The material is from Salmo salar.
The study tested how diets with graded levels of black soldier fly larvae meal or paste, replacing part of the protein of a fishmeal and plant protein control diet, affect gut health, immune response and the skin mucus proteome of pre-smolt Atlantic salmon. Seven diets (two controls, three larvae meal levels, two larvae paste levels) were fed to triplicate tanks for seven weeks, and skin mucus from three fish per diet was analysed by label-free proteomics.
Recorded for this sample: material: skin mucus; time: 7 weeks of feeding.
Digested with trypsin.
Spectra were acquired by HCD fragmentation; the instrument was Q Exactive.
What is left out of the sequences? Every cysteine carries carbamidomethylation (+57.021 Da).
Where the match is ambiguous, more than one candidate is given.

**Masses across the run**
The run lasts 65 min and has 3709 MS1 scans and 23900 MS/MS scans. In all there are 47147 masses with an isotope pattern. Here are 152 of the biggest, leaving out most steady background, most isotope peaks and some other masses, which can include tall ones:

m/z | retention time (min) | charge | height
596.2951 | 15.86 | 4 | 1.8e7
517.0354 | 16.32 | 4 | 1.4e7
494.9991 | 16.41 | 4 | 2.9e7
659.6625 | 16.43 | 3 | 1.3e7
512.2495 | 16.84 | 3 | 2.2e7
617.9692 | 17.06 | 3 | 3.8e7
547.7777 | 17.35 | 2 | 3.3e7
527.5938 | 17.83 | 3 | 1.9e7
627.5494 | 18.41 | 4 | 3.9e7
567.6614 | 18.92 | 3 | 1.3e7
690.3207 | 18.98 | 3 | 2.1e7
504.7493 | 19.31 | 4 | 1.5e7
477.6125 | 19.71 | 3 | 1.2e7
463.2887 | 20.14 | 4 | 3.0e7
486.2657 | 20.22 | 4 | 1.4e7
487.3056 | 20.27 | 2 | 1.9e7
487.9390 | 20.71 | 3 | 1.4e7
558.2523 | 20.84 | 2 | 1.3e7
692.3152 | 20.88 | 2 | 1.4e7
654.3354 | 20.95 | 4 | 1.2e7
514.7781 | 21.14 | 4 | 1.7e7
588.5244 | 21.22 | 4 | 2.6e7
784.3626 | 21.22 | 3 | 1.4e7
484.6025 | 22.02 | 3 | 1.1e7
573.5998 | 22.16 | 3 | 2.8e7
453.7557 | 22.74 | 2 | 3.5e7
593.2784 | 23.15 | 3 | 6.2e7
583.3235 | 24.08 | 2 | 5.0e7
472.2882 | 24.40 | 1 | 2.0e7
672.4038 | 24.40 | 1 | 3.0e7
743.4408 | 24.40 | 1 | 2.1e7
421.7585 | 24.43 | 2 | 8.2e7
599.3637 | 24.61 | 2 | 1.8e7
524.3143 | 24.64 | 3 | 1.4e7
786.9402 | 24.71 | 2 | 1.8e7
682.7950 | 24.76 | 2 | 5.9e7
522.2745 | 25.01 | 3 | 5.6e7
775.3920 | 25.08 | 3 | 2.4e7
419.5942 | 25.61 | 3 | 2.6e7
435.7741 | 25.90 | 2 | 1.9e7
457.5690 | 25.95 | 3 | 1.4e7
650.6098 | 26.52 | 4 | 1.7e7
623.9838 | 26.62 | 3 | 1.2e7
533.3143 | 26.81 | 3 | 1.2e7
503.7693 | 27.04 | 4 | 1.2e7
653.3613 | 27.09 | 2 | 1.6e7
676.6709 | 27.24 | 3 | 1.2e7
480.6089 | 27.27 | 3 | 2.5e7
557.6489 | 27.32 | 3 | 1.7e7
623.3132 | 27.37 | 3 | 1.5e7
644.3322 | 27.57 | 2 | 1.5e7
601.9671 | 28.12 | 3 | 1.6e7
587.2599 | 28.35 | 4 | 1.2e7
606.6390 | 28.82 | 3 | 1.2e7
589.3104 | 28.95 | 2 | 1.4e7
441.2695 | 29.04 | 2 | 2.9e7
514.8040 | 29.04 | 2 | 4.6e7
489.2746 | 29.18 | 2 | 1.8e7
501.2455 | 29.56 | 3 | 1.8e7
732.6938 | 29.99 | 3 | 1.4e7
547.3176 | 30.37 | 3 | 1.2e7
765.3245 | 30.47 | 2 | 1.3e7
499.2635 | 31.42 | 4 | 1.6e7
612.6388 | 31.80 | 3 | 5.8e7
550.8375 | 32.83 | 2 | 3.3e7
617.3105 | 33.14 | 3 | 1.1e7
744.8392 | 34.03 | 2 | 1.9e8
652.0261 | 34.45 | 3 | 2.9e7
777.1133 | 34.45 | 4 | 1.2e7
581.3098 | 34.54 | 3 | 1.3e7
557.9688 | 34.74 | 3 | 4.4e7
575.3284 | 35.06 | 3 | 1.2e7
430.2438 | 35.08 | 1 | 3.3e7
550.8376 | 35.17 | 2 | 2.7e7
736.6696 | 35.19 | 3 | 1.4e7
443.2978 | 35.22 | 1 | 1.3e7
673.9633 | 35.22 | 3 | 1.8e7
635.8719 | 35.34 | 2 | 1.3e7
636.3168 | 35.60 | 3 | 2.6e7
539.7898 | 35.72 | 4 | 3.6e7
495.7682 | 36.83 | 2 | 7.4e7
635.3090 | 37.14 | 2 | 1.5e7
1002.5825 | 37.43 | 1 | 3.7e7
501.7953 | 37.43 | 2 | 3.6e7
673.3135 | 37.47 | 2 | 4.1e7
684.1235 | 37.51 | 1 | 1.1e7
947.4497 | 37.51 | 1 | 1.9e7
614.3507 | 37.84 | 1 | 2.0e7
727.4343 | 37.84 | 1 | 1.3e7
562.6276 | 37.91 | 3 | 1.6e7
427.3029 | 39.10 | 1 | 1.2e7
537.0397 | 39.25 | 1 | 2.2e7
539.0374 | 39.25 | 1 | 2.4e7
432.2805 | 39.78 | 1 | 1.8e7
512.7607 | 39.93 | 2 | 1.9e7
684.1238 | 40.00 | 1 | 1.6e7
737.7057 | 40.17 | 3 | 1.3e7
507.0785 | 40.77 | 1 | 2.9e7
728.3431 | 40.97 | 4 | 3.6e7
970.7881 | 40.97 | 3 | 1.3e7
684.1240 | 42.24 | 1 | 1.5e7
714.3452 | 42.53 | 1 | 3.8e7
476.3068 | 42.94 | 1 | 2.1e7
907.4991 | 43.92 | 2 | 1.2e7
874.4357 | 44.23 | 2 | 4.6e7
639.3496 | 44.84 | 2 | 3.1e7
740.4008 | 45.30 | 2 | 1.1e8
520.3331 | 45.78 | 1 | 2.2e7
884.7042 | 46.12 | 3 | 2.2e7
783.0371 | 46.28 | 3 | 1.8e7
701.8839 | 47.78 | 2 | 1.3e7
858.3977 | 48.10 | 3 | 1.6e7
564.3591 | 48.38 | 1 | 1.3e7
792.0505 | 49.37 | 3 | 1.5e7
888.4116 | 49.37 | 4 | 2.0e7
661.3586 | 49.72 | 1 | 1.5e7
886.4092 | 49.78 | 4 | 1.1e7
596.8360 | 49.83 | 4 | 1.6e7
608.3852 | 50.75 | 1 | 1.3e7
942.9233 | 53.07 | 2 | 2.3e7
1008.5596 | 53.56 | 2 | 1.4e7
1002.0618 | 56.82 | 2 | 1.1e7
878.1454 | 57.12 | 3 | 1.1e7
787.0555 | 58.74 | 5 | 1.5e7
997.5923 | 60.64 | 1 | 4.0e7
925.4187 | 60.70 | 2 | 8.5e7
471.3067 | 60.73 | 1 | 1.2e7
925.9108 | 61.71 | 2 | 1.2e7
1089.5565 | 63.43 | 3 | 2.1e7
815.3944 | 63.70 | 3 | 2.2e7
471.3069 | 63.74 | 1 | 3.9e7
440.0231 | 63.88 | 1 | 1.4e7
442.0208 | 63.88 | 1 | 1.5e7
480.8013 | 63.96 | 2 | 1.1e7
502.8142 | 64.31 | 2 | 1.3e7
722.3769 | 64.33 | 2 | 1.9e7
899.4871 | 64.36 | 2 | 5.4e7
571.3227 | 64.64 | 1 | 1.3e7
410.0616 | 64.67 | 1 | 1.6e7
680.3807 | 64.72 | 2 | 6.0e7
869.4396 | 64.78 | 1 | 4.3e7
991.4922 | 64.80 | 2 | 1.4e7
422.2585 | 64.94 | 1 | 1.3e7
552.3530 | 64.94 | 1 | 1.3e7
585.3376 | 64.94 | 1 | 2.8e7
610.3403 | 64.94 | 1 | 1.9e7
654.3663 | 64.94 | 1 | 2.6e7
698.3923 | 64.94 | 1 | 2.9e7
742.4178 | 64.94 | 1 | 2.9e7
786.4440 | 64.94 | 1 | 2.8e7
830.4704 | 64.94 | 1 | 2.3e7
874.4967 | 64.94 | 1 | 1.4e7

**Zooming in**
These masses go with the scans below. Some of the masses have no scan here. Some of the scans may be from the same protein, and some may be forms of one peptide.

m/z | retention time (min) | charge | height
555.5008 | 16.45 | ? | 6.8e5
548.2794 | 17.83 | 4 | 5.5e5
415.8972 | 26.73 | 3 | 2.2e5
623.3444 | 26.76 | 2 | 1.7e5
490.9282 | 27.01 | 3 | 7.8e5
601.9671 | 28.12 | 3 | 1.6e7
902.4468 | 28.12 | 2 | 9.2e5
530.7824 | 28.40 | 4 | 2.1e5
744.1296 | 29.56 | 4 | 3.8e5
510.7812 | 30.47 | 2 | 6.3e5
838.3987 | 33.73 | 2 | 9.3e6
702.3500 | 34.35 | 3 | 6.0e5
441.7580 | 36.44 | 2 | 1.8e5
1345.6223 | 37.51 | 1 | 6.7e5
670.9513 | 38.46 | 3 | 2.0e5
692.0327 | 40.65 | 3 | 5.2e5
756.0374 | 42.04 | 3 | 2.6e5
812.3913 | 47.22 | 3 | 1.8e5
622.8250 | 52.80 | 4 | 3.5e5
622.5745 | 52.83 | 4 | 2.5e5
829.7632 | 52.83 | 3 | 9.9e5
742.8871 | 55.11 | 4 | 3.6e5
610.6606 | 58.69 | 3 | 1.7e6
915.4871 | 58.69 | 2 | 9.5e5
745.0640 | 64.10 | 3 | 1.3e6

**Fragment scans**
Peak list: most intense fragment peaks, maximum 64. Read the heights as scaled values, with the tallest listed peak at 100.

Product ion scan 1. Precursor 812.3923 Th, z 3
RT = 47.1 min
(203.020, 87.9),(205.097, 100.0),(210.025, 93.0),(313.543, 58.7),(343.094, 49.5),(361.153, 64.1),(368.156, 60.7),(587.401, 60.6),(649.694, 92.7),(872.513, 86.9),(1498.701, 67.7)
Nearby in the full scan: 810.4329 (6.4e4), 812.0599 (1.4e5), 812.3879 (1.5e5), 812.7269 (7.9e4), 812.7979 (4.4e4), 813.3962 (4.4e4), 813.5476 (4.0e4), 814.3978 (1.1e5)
Top hit: FGYVEFGSAEDMQTALELNGKK isolated at M+1 (prob. 60%)
Peak assignments: b2 205.097, int MQT 361.153, b3 368.156, y8 872.513

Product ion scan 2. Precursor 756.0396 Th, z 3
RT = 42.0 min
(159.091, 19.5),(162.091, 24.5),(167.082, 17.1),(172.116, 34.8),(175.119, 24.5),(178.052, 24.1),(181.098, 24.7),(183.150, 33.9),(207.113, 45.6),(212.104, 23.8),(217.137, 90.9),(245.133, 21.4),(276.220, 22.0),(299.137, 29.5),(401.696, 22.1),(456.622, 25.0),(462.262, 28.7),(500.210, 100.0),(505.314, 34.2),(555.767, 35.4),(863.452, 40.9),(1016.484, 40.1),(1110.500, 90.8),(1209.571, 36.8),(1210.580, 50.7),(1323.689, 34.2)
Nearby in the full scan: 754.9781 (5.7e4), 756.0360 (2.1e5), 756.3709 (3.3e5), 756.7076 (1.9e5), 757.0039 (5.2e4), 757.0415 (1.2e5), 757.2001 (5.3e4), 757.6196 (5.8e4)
Top hit: FSPNSSNPIIVSCGWDKMVK (prob. 90%)
Peak assignments: immonium W 159.091, a2 207.113, int PNSSN 500.210, y4 505.314, y9²⁺ 555.767, y7 863.452, y18²⁺ 1016.484, y9 1110.500, y10 1209.571, y10 13C 1210.580

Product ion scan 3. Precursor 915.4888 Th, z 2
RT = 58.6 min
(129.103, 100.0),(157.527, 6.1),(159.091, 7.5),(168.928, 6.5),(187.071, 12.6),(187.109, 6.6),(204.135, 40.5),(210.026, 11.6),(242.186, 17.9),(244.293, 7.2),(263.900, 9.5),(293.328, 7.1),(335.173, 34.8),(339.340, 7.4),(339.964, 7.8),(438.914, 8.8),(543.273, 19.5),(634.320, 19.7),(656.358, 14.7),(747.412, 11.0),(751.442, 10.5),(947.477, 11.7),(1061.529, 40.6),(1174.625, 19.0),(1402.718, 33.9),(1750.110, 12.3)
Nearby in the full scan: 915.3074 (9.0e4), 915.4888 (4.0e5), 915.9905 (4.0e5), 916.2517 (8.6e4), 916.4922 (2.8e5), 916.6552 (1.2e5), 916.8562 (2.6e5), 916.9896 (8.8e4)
Top hit: GELKDLLNAELGEIMGK (prob. 99%)
Peak assignments: y1-H2O 129.103, b2 187.071, y2-NH3 187.109, y2 204.135, int LK 242.186, y3 335.173, b5 543.273, y6 634.320, b6 656.358, y7 747.412, b7-H2O 751.442, y9 947.477, y10 1061.529, y11 1174.625, y13 1402.718

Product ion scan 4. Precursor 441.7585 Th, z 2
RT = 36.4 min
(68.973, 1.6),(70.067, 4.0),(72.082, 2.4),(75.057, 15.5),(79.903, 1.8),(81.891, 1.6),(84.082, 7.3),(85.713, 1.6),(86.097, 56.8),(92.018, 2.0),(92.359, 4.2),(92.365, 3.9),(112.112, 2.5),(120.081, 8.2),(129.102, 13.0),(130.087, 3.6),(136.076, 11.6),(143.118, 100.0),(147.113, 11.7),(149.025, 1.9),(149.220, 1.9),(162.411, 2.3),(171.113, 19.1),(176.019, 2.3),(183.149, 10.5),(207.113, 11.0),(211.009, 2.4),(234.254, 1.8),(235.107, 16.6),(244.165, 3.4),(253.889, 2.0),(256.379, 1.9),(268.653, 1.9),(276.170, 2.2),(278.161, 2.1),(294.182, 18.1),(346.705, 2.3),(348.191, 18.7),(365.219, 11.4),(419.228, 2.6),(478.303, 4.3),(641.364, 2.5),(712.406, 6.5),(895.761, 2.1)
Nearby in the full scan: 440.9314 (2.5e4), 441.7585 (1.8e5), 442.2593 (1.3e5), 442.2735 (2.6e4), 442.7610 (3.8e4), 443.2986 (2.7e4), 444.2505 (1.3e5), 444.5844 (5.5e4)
Top hit: GIAYIAFK (prob. 99%)
Peak assignments: immonium K-NH3 84.082, immonium L/I 86.097, immonium F 120.081, y1-H2O 129.102, y1-NH3 130.087, immonium Y 136.076, a2 143.118, y1 147.113, b2 171.113, int AY-CO 207.113, int AY 235.107, y2-H2O 276.170, y2 294.182, y3-NH3 348.191, y3 365.219, int AYIA 419.228, y4 478.303, y5 641.364, y6 712.406

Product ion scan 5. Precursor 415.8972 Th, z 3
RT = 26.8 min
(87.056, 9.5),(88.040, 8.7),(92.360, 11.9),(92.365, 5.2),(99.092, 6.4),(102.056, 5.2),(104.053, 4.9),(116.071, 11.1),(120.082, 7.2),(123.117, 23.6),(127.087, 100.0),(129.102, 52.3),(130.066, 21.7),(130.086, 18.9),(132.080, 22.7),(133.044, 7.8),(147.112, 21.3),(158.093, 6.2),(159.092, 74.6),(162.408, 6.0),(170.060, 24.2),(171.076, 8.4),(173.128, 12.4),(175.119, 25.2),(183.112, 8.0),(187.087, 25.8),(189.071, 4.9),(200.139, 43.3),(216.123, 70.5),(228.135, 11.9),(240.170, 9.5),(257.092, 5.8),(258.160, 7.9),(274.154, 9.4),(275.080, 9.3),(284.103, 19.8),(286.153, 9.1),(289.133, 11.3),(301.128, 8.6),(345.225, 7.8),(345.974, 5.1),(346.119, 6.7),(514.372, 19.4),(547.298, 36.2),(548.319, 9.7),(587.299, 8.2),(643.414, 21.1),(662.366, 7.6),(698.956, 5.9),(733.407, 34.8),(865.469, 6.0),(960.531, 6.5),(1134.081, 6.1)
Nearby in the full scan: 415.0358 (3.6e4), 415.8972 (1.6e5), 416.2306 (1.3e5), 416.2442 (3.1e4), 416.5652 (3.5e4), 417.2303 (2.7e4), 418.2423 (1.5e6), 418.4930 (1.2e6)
Top hit: VWNLANCKLK (prob. 95%)
Peak assignments: immonium N 87.056, y1-H2O 129.102, y1-NH3 130.086, immonium C(cam) 133.044, y1 147.112, immonium W 159.092, a2 258.160, b2 286.153, int ANC 346.119, y4 548.319, y5 662.366, y6 733.407, y8 960.531

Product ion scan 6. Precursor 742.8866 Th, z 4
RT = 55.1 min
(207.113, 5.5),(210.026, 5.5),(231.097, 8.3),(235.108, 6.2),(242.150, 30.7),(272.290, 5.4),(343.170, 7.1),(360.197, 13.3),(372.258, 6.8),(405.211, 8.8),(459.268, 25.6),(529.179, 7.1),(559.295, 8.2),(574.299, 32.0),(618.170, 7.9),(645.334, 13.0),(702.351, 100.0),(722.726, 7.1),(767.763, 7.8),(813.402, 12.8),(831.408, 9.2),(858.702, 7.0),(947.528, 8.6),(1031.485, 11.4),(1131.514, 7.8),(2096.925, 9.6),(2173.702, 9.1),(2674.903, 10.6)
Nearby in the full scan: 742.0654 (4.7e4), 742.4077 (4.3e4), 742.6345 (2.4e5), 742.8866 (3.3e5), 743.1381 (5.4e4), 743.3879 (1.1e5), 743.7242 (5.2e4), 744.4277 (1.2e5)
Top hit: GIAYIAFKTEAIADKMLTEAQGADVQGR isolated at M+1 (prob. 85%)
Peak assignments: int AY-CO 207.113, int TE 231.097, int AY 235.108, b3 242.150, y3-NH3 343.170, y3 360.197, b4 405.211, y4 459.268, y5 574.299, y6 645.334, y7 702.351, b9-H2O 947.528

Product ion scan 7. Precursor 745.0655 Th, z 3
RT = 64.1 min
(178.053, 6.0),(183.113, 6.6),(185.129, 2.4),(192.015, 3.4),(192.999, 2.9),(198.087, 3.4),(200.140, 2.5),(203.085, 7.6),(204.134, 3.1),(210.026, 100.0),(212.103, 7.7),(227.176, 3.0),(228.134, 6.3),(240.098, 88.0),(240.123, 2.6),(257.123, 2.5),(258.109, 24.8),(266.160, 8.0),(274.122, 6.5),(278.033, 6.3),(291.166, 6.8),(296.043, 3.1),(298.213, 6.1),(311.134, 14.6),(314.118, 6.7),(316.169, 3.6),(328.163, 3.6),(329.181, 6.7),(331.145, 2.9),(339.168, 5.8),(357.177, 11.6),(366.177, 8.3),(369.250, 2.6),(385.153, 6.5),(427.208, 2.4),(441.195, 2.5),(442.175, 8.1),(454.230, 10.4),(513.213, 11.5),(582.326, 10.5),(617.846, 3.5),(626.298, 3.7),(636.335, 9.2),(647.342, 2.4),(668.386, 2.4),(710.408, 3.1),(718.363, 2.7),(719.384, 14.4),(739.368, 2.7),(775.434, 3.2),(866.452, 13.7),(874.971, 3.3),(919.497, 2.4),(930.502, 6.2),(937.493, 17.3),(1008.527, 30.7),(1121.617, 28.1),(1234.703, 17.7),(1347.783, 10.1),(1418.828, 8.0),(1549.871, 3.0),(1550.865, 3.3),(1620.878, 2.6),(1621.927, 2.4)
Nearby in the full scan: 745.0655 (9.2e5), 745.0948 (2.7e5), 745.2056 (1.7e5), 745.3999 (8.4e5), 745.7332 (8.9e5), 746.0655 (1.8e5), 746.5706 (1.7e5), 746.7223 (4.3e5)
Top hit: (ac)-SQVQQAMALLIAAFHKYSGK (prob. 99%)
Peak assignments: int AL 185.129, int QV-CO 200.140, int AM 203.085, y2 204.134, int LL 227.176, int QV 228.134, b2-H2O 240.098, int QQ 257.123, b2 258.109, int HK 266.160, int AMA 274.122, y3 291.166, int ALL 298.213, int MAL 316.169, int QQA 328.163, a3 329.181, int QAM 331.145, b3-H2O 339.168, b3 357.177, int LIAA 369.250, int AAFH 427.208, y4 454.230, y5 582.326, y11²⁺ 617.846, y6 719.384, y14²⁺ 775.434, y7 866.452, y16²⁺ 874.971, y17-NH3²⁺ 930.502, y8 937.493, y9 1008.527, y10 1121.617, y11 1234.703, y12 1347.783, y13 1418.828, y14 1549.871, y14 13C 1550.865, y15 1620.878

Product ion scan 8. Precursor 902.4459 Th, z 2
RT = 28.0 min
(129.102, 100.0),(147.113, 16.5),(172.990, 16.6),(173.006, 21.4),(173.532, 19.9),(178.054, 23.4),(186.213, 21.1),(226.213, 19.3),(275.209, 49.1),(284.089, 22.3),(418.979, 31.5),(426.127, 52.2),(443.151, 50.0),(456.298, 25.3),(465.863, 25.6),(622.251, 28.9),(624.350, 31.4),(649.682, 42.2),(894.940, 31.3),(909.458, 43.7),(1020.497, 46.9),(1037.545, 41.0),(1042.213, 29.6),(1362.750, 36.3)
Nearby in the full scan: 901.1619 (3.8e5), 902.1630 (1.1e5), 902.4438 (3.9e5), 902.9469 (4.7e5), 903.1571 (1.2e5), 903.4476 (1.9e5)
Top hit: (ac)-GDNNPVKQGVESFDKK (prob. 90%)
Peak assignments: y1-H2O 129.102, y1 147.113, y2 275.209, b4-NH3 426.127, b4 443.151, b6-NH3 622.251, y8 909.458, y9-NH3 1020.497, y9 1037.545

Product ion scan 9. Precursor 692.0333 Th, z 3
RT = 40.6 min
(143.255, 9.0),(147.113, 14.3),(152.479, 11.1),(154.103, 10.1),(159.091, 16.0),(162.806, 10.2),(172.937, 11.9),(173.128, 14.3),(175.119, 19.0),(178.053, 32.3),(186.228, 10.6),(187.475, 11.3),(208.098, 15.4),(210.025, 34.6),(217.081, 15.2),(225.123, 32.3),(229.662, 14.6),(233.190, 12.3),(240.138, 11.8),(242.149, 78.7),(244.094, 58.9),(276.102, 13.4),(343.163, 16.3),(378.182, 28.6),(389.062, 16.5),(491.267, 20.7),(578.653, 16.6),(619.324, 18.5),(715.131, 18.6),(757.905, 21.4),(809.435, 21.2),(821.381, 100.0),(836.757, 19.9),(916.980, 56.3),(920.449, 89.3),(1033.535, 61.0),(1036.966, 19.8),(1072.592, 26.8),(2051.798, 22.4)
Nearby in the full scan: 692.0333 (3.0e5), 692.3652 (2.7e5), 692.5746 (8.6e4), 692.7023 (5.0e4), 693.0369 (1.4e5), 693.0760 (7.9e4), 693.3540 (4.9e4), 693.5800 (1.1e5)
Top hit: LQSEVNELKIVSDQLCAK (prob. 90%)
Peak assignments: y1 147.113, int SE 217.081, b2-NH3 225.123, b2 242.149, int NE 244.094, int EVN 343.163, y3 378.182, y4 491.267, y5 619.324, y7 821.381, y16²⁺ 916.980, y8 920.449, y9 1033.535

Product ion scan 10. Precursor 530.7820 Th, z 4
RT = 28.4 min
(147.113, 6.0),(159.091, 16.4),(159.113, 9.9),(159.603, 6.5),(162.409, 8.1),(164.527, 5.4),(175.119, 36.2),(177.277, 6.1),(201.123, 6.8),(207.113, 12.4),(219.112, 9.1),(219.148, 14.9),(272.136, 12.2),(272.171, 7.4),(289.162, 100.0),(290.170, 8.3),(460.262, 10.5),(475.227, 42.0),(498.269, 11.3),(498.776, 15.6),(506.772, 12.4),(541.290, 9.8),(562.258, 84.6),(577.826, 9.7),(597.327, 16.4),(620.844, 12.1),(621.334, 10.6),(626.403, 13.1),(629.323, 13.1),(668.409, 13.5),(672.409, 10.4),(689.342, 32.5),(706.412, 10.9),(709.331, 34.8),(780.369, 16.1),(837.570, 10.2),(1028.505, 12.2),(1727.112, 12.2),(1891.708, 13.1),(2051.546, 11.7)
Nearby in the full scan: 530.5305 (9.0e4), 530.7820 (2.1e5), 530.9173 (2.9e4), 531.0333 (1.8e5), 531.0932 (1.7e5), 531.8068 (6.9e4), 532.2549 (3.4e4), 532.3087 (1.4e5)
Top hit: RFVGHTKDVLSVAFSADNR isolated at M+1 (prob. 99%)
Peak assignments: y1 175.119, int LS 201.123, int AF 219.112, y2-NH3 272.136, y2 289.162, b4 460.262, y4 475.227, y5 562.258, b5 597.327, b11²⁺ 620.844, y6 709.331, y7 780.369

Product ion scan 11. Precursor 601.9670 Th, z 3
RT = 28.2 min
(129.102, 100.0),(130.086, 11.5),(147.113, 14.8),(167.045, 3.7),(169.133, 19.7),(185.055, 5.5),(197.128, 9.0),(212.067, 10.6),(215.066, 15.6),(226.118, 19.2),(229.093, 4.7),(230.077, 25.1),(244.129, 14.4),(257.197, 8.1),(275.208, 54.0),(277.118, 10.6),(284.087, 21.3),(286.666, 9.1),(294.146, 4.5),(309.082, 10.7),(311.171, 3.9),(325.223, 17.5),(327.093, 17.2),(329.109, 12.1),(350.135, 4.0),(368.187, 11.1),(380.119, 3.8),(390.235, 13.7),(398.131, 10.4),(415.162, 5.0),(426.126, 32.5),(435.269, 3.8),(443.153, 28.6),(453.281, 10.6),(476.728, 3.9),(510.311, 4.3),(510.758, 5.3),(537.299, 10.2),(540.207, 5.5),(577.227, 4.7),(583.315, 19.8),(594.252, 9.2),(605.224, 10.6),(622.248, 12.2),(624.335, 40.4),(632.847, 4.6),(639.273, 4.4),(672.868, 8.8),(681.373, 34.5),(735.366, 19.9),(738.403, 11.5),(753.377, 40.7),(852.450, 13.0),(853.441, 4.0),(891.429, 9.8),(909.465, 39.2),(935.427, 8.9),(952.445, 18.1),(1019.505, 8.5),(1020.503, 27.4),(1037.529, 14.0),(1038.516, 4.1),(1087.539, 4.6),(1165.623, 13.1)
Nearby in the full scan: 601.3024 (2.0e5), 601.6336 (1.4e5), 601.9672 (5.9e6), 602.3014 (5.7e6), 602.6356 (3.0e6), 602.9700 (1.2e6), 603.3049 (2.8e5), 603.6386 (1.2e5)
Same neutral mass as scan 8, in a different charge state and at about the same time. Shared peaks include that scan's b4, y1, y2, y8 and y9.
Top hit: (ac)-GDNNPVKQGVESFDKK (prob. 99%)
Peak assignments: y1-H2O 129.102, y1-NH3 130.086, y1 147.113, int PV-CO 169.133, int PV 197.128, b2 215.066, int NN 229.093, int DN 230.077, int DK 244.129, y2-H2O 257.197, y2 275.208, int NPV 311.171, int PVK 325.223, b3 329.109, int SFD 350.135, y6-H2O²⁺ 368.187, y3 390.235, b4-NH3 426.126, b4 443.153, int PVKQ 453.281, b9²⁺ 476.728, y9-NH3²⁺ 510.758, y4 537.299, b5 540.207, y10²⁺ 583.315, b6-NH3 622.248, y5 624.335, y11²⁺ 632.847, b6 639.273, y12-NH3²⁺ 672.868, y12²⁺ 681.373, y6-H2O 735.366, y13²⁺ 738.403, y6 753.377, y7 852.450, y8 909.465, b9-NH3 935.427, b9 952.445, y9-H2O 1019.505, y9-NH3 1020.503, y9 1037.529, y10 1165.623

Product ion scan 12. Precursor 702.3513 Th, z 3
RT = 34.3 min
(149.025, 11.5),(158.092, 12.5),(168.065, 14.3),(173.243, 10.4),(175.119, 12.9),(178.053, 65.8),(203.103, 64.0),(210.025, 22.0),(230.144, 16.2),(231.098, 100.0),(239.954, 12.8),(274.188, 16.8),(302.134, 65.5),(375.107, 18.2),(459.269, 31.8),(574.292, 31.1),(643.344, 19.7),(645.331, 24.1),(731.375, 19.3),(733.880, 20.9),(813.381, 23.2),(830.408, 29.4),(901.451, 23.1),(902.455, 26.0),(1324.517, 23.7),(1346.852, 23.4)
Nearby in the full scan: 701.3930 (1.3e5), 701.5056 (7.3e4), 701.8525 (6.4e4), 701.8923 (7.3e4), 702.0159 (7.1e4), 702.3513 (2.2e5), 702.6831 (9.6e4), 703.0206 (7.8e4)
Top hit: TEAIADKMLTEAQGADVQGR isolated at M+1 (prob. 90%)
Peak assignments: y1-NH3 158.092, y1 175.119, a2 203.103, b2 231.098, b3 302.134, y4 459.269, y5 574.292, y6 645.331, y8-NH3 813.381, y8 830.408, y9 901.451, y9 13C 902.455

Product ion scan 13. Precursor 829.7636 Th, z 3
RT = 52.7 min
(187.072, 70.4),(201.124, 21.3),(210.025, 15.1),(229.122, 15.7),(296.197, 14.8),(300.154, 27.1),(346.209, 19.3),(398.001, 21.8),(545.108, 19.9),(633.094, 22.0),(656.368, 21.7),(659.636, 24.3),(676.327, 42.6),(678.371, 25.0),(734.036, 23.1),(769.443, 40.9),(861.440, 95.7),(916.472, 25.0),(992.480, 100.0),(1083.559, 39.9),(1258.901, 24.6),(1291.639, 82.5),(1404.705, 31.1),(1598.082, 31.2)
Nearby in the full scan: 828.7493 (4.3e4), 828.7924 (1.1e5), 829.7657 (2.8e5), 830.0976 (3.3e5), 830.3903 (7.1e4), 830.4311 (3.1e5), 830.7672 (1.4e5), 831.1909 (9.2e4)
Relative to scan 3, the neutral mass is about 657.31 Da heavier. Shared peaks include scan 3's b2 and b6. Moved by the same mass: that scan's y2 to 861.440 (y8 here), y3 to 992.480 (y9 here), y6 to 1291.639 (y12 here), y7 to 1404.705 (y13 here).
Top hit: GELKDLLNAELGEIMGKNTDQAK (prob. 90%)
Peak assignments: b2 187.072, y2-NH3 201.124, b3 300.154, y3 346.209, b6 656.368, y6 676.327, b7 769.443, y8 861.440, y17²⁺ 916.472, y9 992.480, b10 1083.559, y12 1291.639, y13 1404.705

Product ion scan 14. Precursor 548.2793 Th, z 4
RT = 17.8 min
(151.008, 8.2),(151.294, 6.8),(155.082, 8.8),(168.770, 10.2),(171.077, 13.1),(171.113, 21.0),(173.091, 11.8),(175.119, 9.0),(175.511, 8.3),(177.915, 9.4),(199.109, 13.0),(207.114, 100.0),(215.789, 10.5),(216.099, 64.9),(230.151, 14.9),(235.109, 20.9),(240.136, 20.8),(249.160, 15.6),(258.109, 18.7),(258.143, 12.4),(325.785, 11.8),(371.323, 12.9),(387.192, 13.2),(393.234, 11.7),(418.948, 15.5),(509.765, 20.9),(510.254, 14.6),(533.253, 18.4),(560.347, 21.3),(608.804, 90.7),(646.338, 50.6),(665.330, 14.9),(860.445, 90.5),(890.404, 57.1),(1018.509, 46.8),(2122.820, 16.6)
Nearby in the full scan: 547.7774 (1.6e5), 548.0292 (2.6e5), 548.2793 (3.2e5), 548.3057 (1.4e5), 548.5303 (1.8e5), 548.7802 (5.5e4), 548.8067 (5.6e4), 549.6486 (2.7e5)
Top hit: TNTAEKNTLPTKEDIEQEK isolated at M+1 (prob. 90%)
Peak assignments: int TA-H2O 155.082, int TA 173.091, b2 216.099, int TK 230.151, int EQ 258.109, y2-H2O 258.143, y3-NH3 387.192, y8²⁺ 509.765, y4 533.253, y10²⁺ 608.804, y5 646.338, y7 890.404, y8 1018.509

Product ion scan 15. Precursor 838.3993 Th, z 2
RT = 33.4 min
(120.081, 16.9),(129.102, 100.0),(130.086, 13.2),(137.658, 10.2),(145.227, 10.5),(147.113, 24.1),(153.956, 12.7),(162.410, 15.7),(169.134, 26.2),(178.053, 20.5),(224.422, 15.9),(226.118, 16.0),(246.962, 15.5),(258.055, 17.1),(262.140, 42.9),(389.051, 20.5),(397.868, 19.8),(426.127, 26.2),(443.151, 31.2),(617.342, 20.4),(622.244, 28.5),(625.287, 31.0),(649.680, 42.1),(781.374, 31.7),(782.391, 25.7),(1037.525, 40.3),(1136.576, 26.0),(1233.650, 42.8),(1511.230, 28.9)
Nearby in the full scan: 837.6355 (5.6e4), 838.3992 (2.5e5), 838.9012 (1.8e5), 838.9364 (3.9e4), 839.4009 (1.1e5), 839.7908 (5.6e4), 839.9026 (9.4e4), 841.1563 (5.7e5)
Compared with scan 8, the neutral mass is about 128.09 Da lighter. Recurring here: scan 8's b4 and y1. Moved by the same mass: that scan's y8 to 781.374 (y7 here).
Top hit: (ac)-GDNNPVKQGVESFDK (prob. 99%)
Peak assignments: immonium F 120.081, y1-H2O 129.102, y1-NH3 130.086, y1 147.113, y2 262.140, b4-NH3 426.127, b4 443.151, b6-NH3 622.244, y5 625.287, y7 781.374, y9 1037.525, y11 1233.650

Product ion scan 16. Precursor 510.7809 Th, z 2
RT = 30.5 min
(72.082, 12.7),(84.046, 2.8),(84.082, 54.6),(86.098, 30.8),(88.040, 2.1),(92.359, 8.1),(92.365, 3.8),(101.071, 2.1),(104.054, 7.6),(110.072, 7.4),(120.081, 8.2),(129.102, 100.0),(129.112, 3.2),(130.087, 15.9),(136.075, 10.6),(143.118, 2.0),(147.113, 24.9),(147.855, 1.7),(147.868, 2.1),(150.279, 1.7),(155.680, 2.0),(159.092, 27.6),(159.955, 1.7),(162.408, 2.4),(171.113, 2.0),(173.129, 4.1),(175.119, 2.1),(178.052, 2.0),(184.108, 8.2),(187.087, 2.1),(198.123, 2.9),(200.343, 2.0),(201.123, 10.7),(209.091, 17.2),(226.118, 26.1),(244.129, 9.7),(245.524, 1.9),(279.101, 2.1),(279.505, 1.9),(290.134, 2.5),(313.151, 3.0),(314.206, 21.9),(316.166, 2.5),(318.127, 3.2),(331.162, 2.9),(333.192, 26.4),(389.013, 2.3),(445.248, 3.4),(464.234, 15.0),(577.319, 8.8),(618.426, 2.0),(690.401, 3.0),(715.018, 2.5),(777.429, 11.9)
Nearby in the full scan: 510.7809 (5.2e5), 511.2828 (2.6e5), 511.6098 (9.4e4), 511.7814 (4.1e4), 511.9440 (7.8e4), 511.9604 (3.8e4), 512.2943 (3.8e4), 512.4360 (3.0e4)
Top hit: DKSIIMWK (prob. 99%)
Peak assignments: immonium K-NH3 84.082, immonium L/I 86.098, a1 88.040, immonium M 104.054, y1-H2O 129.102, y1-NH3 130.087, y1 147.113, immonium W 159.092, int SI-CO 173.129, int SI 201.123, b2-H2O 226.118, b2 244.129, int MW-CO 290.134, b3-H2O 313.151, int SII 314.206, y2-NH3 316.166, int MW 318.127, b3 331.162, y2 333.192, int SIIM 445.248, y3 464.234, y4 577.319, y5 690.401, y6 777.429

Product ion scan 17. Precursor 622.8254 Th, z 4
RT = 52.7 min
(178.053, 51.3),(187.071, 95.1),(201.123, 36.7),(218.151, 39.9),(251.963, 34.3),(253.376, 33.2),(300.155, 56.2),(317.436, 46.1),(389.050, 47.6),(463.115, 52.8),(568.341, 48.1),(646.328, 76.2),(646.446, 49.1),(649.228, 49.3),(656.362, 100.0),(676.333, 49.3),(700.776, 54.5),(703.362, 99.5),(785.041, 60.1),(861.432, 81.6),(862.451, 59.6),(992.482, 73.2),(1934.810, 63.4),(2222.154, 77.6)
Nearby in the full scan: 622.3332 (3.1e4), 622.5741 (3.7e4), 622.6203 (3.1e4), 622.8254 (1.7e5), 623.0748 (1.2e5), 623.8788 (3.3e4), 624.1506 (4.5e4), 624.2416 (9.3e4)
Top hit: GELKDLLNAELGEIMGKNTDQAK isolated at M+1 (prob. 90%)
Peak assignments: b2 187.071, y2-NH3 201.123, y2 218.151, b3 300.155, y12²⁺ 646.328, b6 656.362, y6 676.333, y8 861.432, y9 992.482

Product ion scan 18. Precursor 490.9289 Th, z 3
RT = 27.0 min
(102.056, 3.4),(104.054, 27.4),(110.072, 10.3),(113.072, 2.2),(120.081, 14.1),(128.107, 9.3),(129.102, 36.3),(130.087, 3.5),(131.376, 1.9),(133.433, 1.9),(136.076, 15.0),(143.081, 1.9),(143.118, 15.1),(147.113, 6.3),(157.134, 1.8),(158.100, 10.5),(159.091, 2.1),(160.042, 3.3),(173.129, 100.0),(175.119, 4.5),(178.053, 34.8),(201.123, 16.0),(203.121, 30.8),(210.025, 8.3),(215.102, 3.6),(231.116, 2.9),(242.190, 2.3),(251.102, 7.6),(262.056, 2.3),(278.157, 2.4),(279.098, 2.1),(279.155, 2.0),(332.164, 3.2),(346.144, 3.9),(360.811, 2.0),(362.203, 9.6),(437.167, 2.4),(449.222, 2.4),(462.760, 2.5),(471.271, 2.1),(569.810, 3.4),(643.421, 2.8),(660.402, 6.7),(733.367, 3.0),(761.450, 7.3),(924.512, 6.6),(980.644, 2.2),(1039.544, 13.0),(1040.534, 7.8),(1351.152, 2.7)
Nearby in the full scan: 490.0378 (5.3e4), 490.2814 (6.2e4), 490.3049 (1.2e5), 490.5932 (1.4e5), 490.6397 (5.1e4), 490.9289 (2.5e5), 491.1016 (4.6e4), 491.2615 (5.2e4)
Top hit: SIMVDYTGIKSQK isolated at M+1 (prob. 99%)
Peak assignments: immonium M 104.054, y1-H2O 129.102, y1-NH3 130.087, immonium Y 136.076, y1 147.113, a2 173.129, b2 201.123, int MV-CO 203.121, int VD 215.102, int MV 231.116, int DY-CO 251.102, int DY 279.098, b3 332.164, int MVD 346.144, y3 362.203, int DYTG 437.167, y8²⁺ 462.760, y10²⁺ 569.810, y6 660.402, y7 761.450, y8 924.512, y9 1039.544

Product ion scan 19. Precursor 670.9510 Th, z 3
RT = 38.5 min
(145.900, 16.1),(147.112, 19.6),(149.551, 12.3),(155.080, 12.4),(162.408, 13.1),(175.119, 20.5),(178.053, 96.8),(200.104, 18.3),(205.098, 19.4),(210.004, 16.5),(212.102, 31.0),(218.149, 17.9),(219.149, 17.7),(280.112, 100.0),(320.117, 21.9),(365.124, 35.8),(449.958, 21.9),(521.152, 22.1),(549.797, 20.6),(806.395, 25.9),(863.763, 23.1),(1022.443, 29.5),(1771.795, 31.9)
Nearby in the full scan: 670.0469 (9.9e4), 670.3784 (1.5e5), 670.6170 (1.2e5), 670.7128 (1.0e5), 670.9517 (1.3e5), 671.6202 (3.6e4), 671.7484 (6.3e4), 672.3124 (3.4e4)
Top hit: CFGFVDFDSENDCKAAK isolated at M+1 (prob. 85%)
Peak assignments: y1 147.112, y2 218.149, a2 280.112, b3 365.124, y7 806.395, y9 1022.443

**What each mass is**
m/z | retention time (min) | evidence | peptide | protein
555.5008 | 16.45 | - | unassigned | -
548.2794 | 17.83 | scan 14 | TNTAEKNTLPTKEDIEQEK isolated at M+1 | TYBA
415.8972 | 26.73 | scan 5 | VWNLANCKLK | gnb2l1
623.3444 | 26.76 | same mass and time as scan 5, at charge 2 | VWNLANCKLK | gnb2l1
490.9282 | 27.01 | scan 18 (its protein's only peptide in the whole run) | SIMVDYTGIKSQK isolated at M+1 | ncl (rests on one peptide)
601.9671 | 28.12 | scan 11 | (ac)-GDNNPVKQGVESFDKK | TYBA
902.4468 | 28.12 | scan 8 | (ac)-GDNNPVKQGVESFDKK | TYBA
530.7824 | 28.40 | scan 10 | RFVGHTKDVLSVAFSADNR isolated at M+1 | gnb2l1
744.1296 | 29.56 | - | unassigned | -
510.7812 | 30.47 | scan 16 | DKSIIMWK | gnb2l1
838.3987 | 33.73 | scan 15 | (ac)-GDNNPVKQGVESFDK | TYBA
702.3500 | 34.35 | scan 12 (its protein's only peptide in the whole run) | TEAIADKMLTEAQGADVQGR isolated at M+1 | ncl (rests on one peptide)
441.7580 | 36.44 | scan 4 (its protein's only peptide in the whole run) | GIAYIAFK | ncl (rests on one peptide)
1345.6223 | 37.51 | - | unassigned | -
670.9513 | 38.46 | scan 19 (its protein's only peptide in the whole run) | CFGFVDFDSENDCKAAK isolated at M+1 | ncl (rests on one peptide)
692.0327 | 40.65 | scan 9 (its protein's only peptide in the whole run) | LQSEVNELKIVSDQLCAK | IST1 homolog (C0HAI6) (rests on one peptide)
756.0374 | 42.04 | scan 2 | FSPNSSNPIIVSCGWDKMVK | gnb2l1
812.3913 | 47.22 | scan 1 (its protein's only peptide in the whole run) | FGYVEFGSAEDMQTALELNGKK isolated at M+1 (uncertain) | ncl, if the peptide is right (rests on one peptide)
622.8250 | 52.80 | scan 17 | GELKDLLNAELGEIMGKNTDQAK isolated at M+1 | S10I
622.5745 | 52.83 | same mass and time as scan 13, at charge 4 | GELKDLLNAELGEIMGKNTDQAK | S10I
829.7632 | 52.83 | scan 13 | GELKDLLNAELGEIMGKNTDQAK | S10I
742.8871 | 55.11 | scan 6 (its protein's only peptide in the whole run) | GIAYIAFKTEAIADKMLTEAQGADVQGR isolated at M+1 | ncl (rests on one peptide)
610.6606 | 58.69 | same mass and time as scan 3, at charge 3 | GELKDLLNAELGEIMGK | S10I
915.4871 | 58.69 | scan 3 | GELKDLLNAELGEIMGK | S10I
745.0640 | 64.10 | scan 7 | (ac)-SQVQQAMALLIAAFHKYSGK | S10I

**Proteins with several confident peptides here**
- Scans 2, 5, 10 and 16: 4 peptides of Small ribosomal subunit protein RACK1 (gnb2l1, B5DFX3). These scans cover residues 37-44, 100-118 and 156-185 of its 317 residues.
- Scans 3, 7, 13 and 17: 3 peptides of Protein S100 (S10I, B5XFM7). These scans cover residues 2-21 and 31-53 of its 92 residues.
- Scans 4, 6, 12, 18 and 19: 5 peptides of Nucleolin (ncl, A0A1S3MQ74). These scans cover residues 359-399 and 541-557 of its 656 residues. Scan 1 may belong here too.
- Scans 8, 11, 14 and 15: 3 peptides of Thymosin beta (TYBA, B9EPG7). These scans cover residues 2-17 and 22-40 of its 47 residues.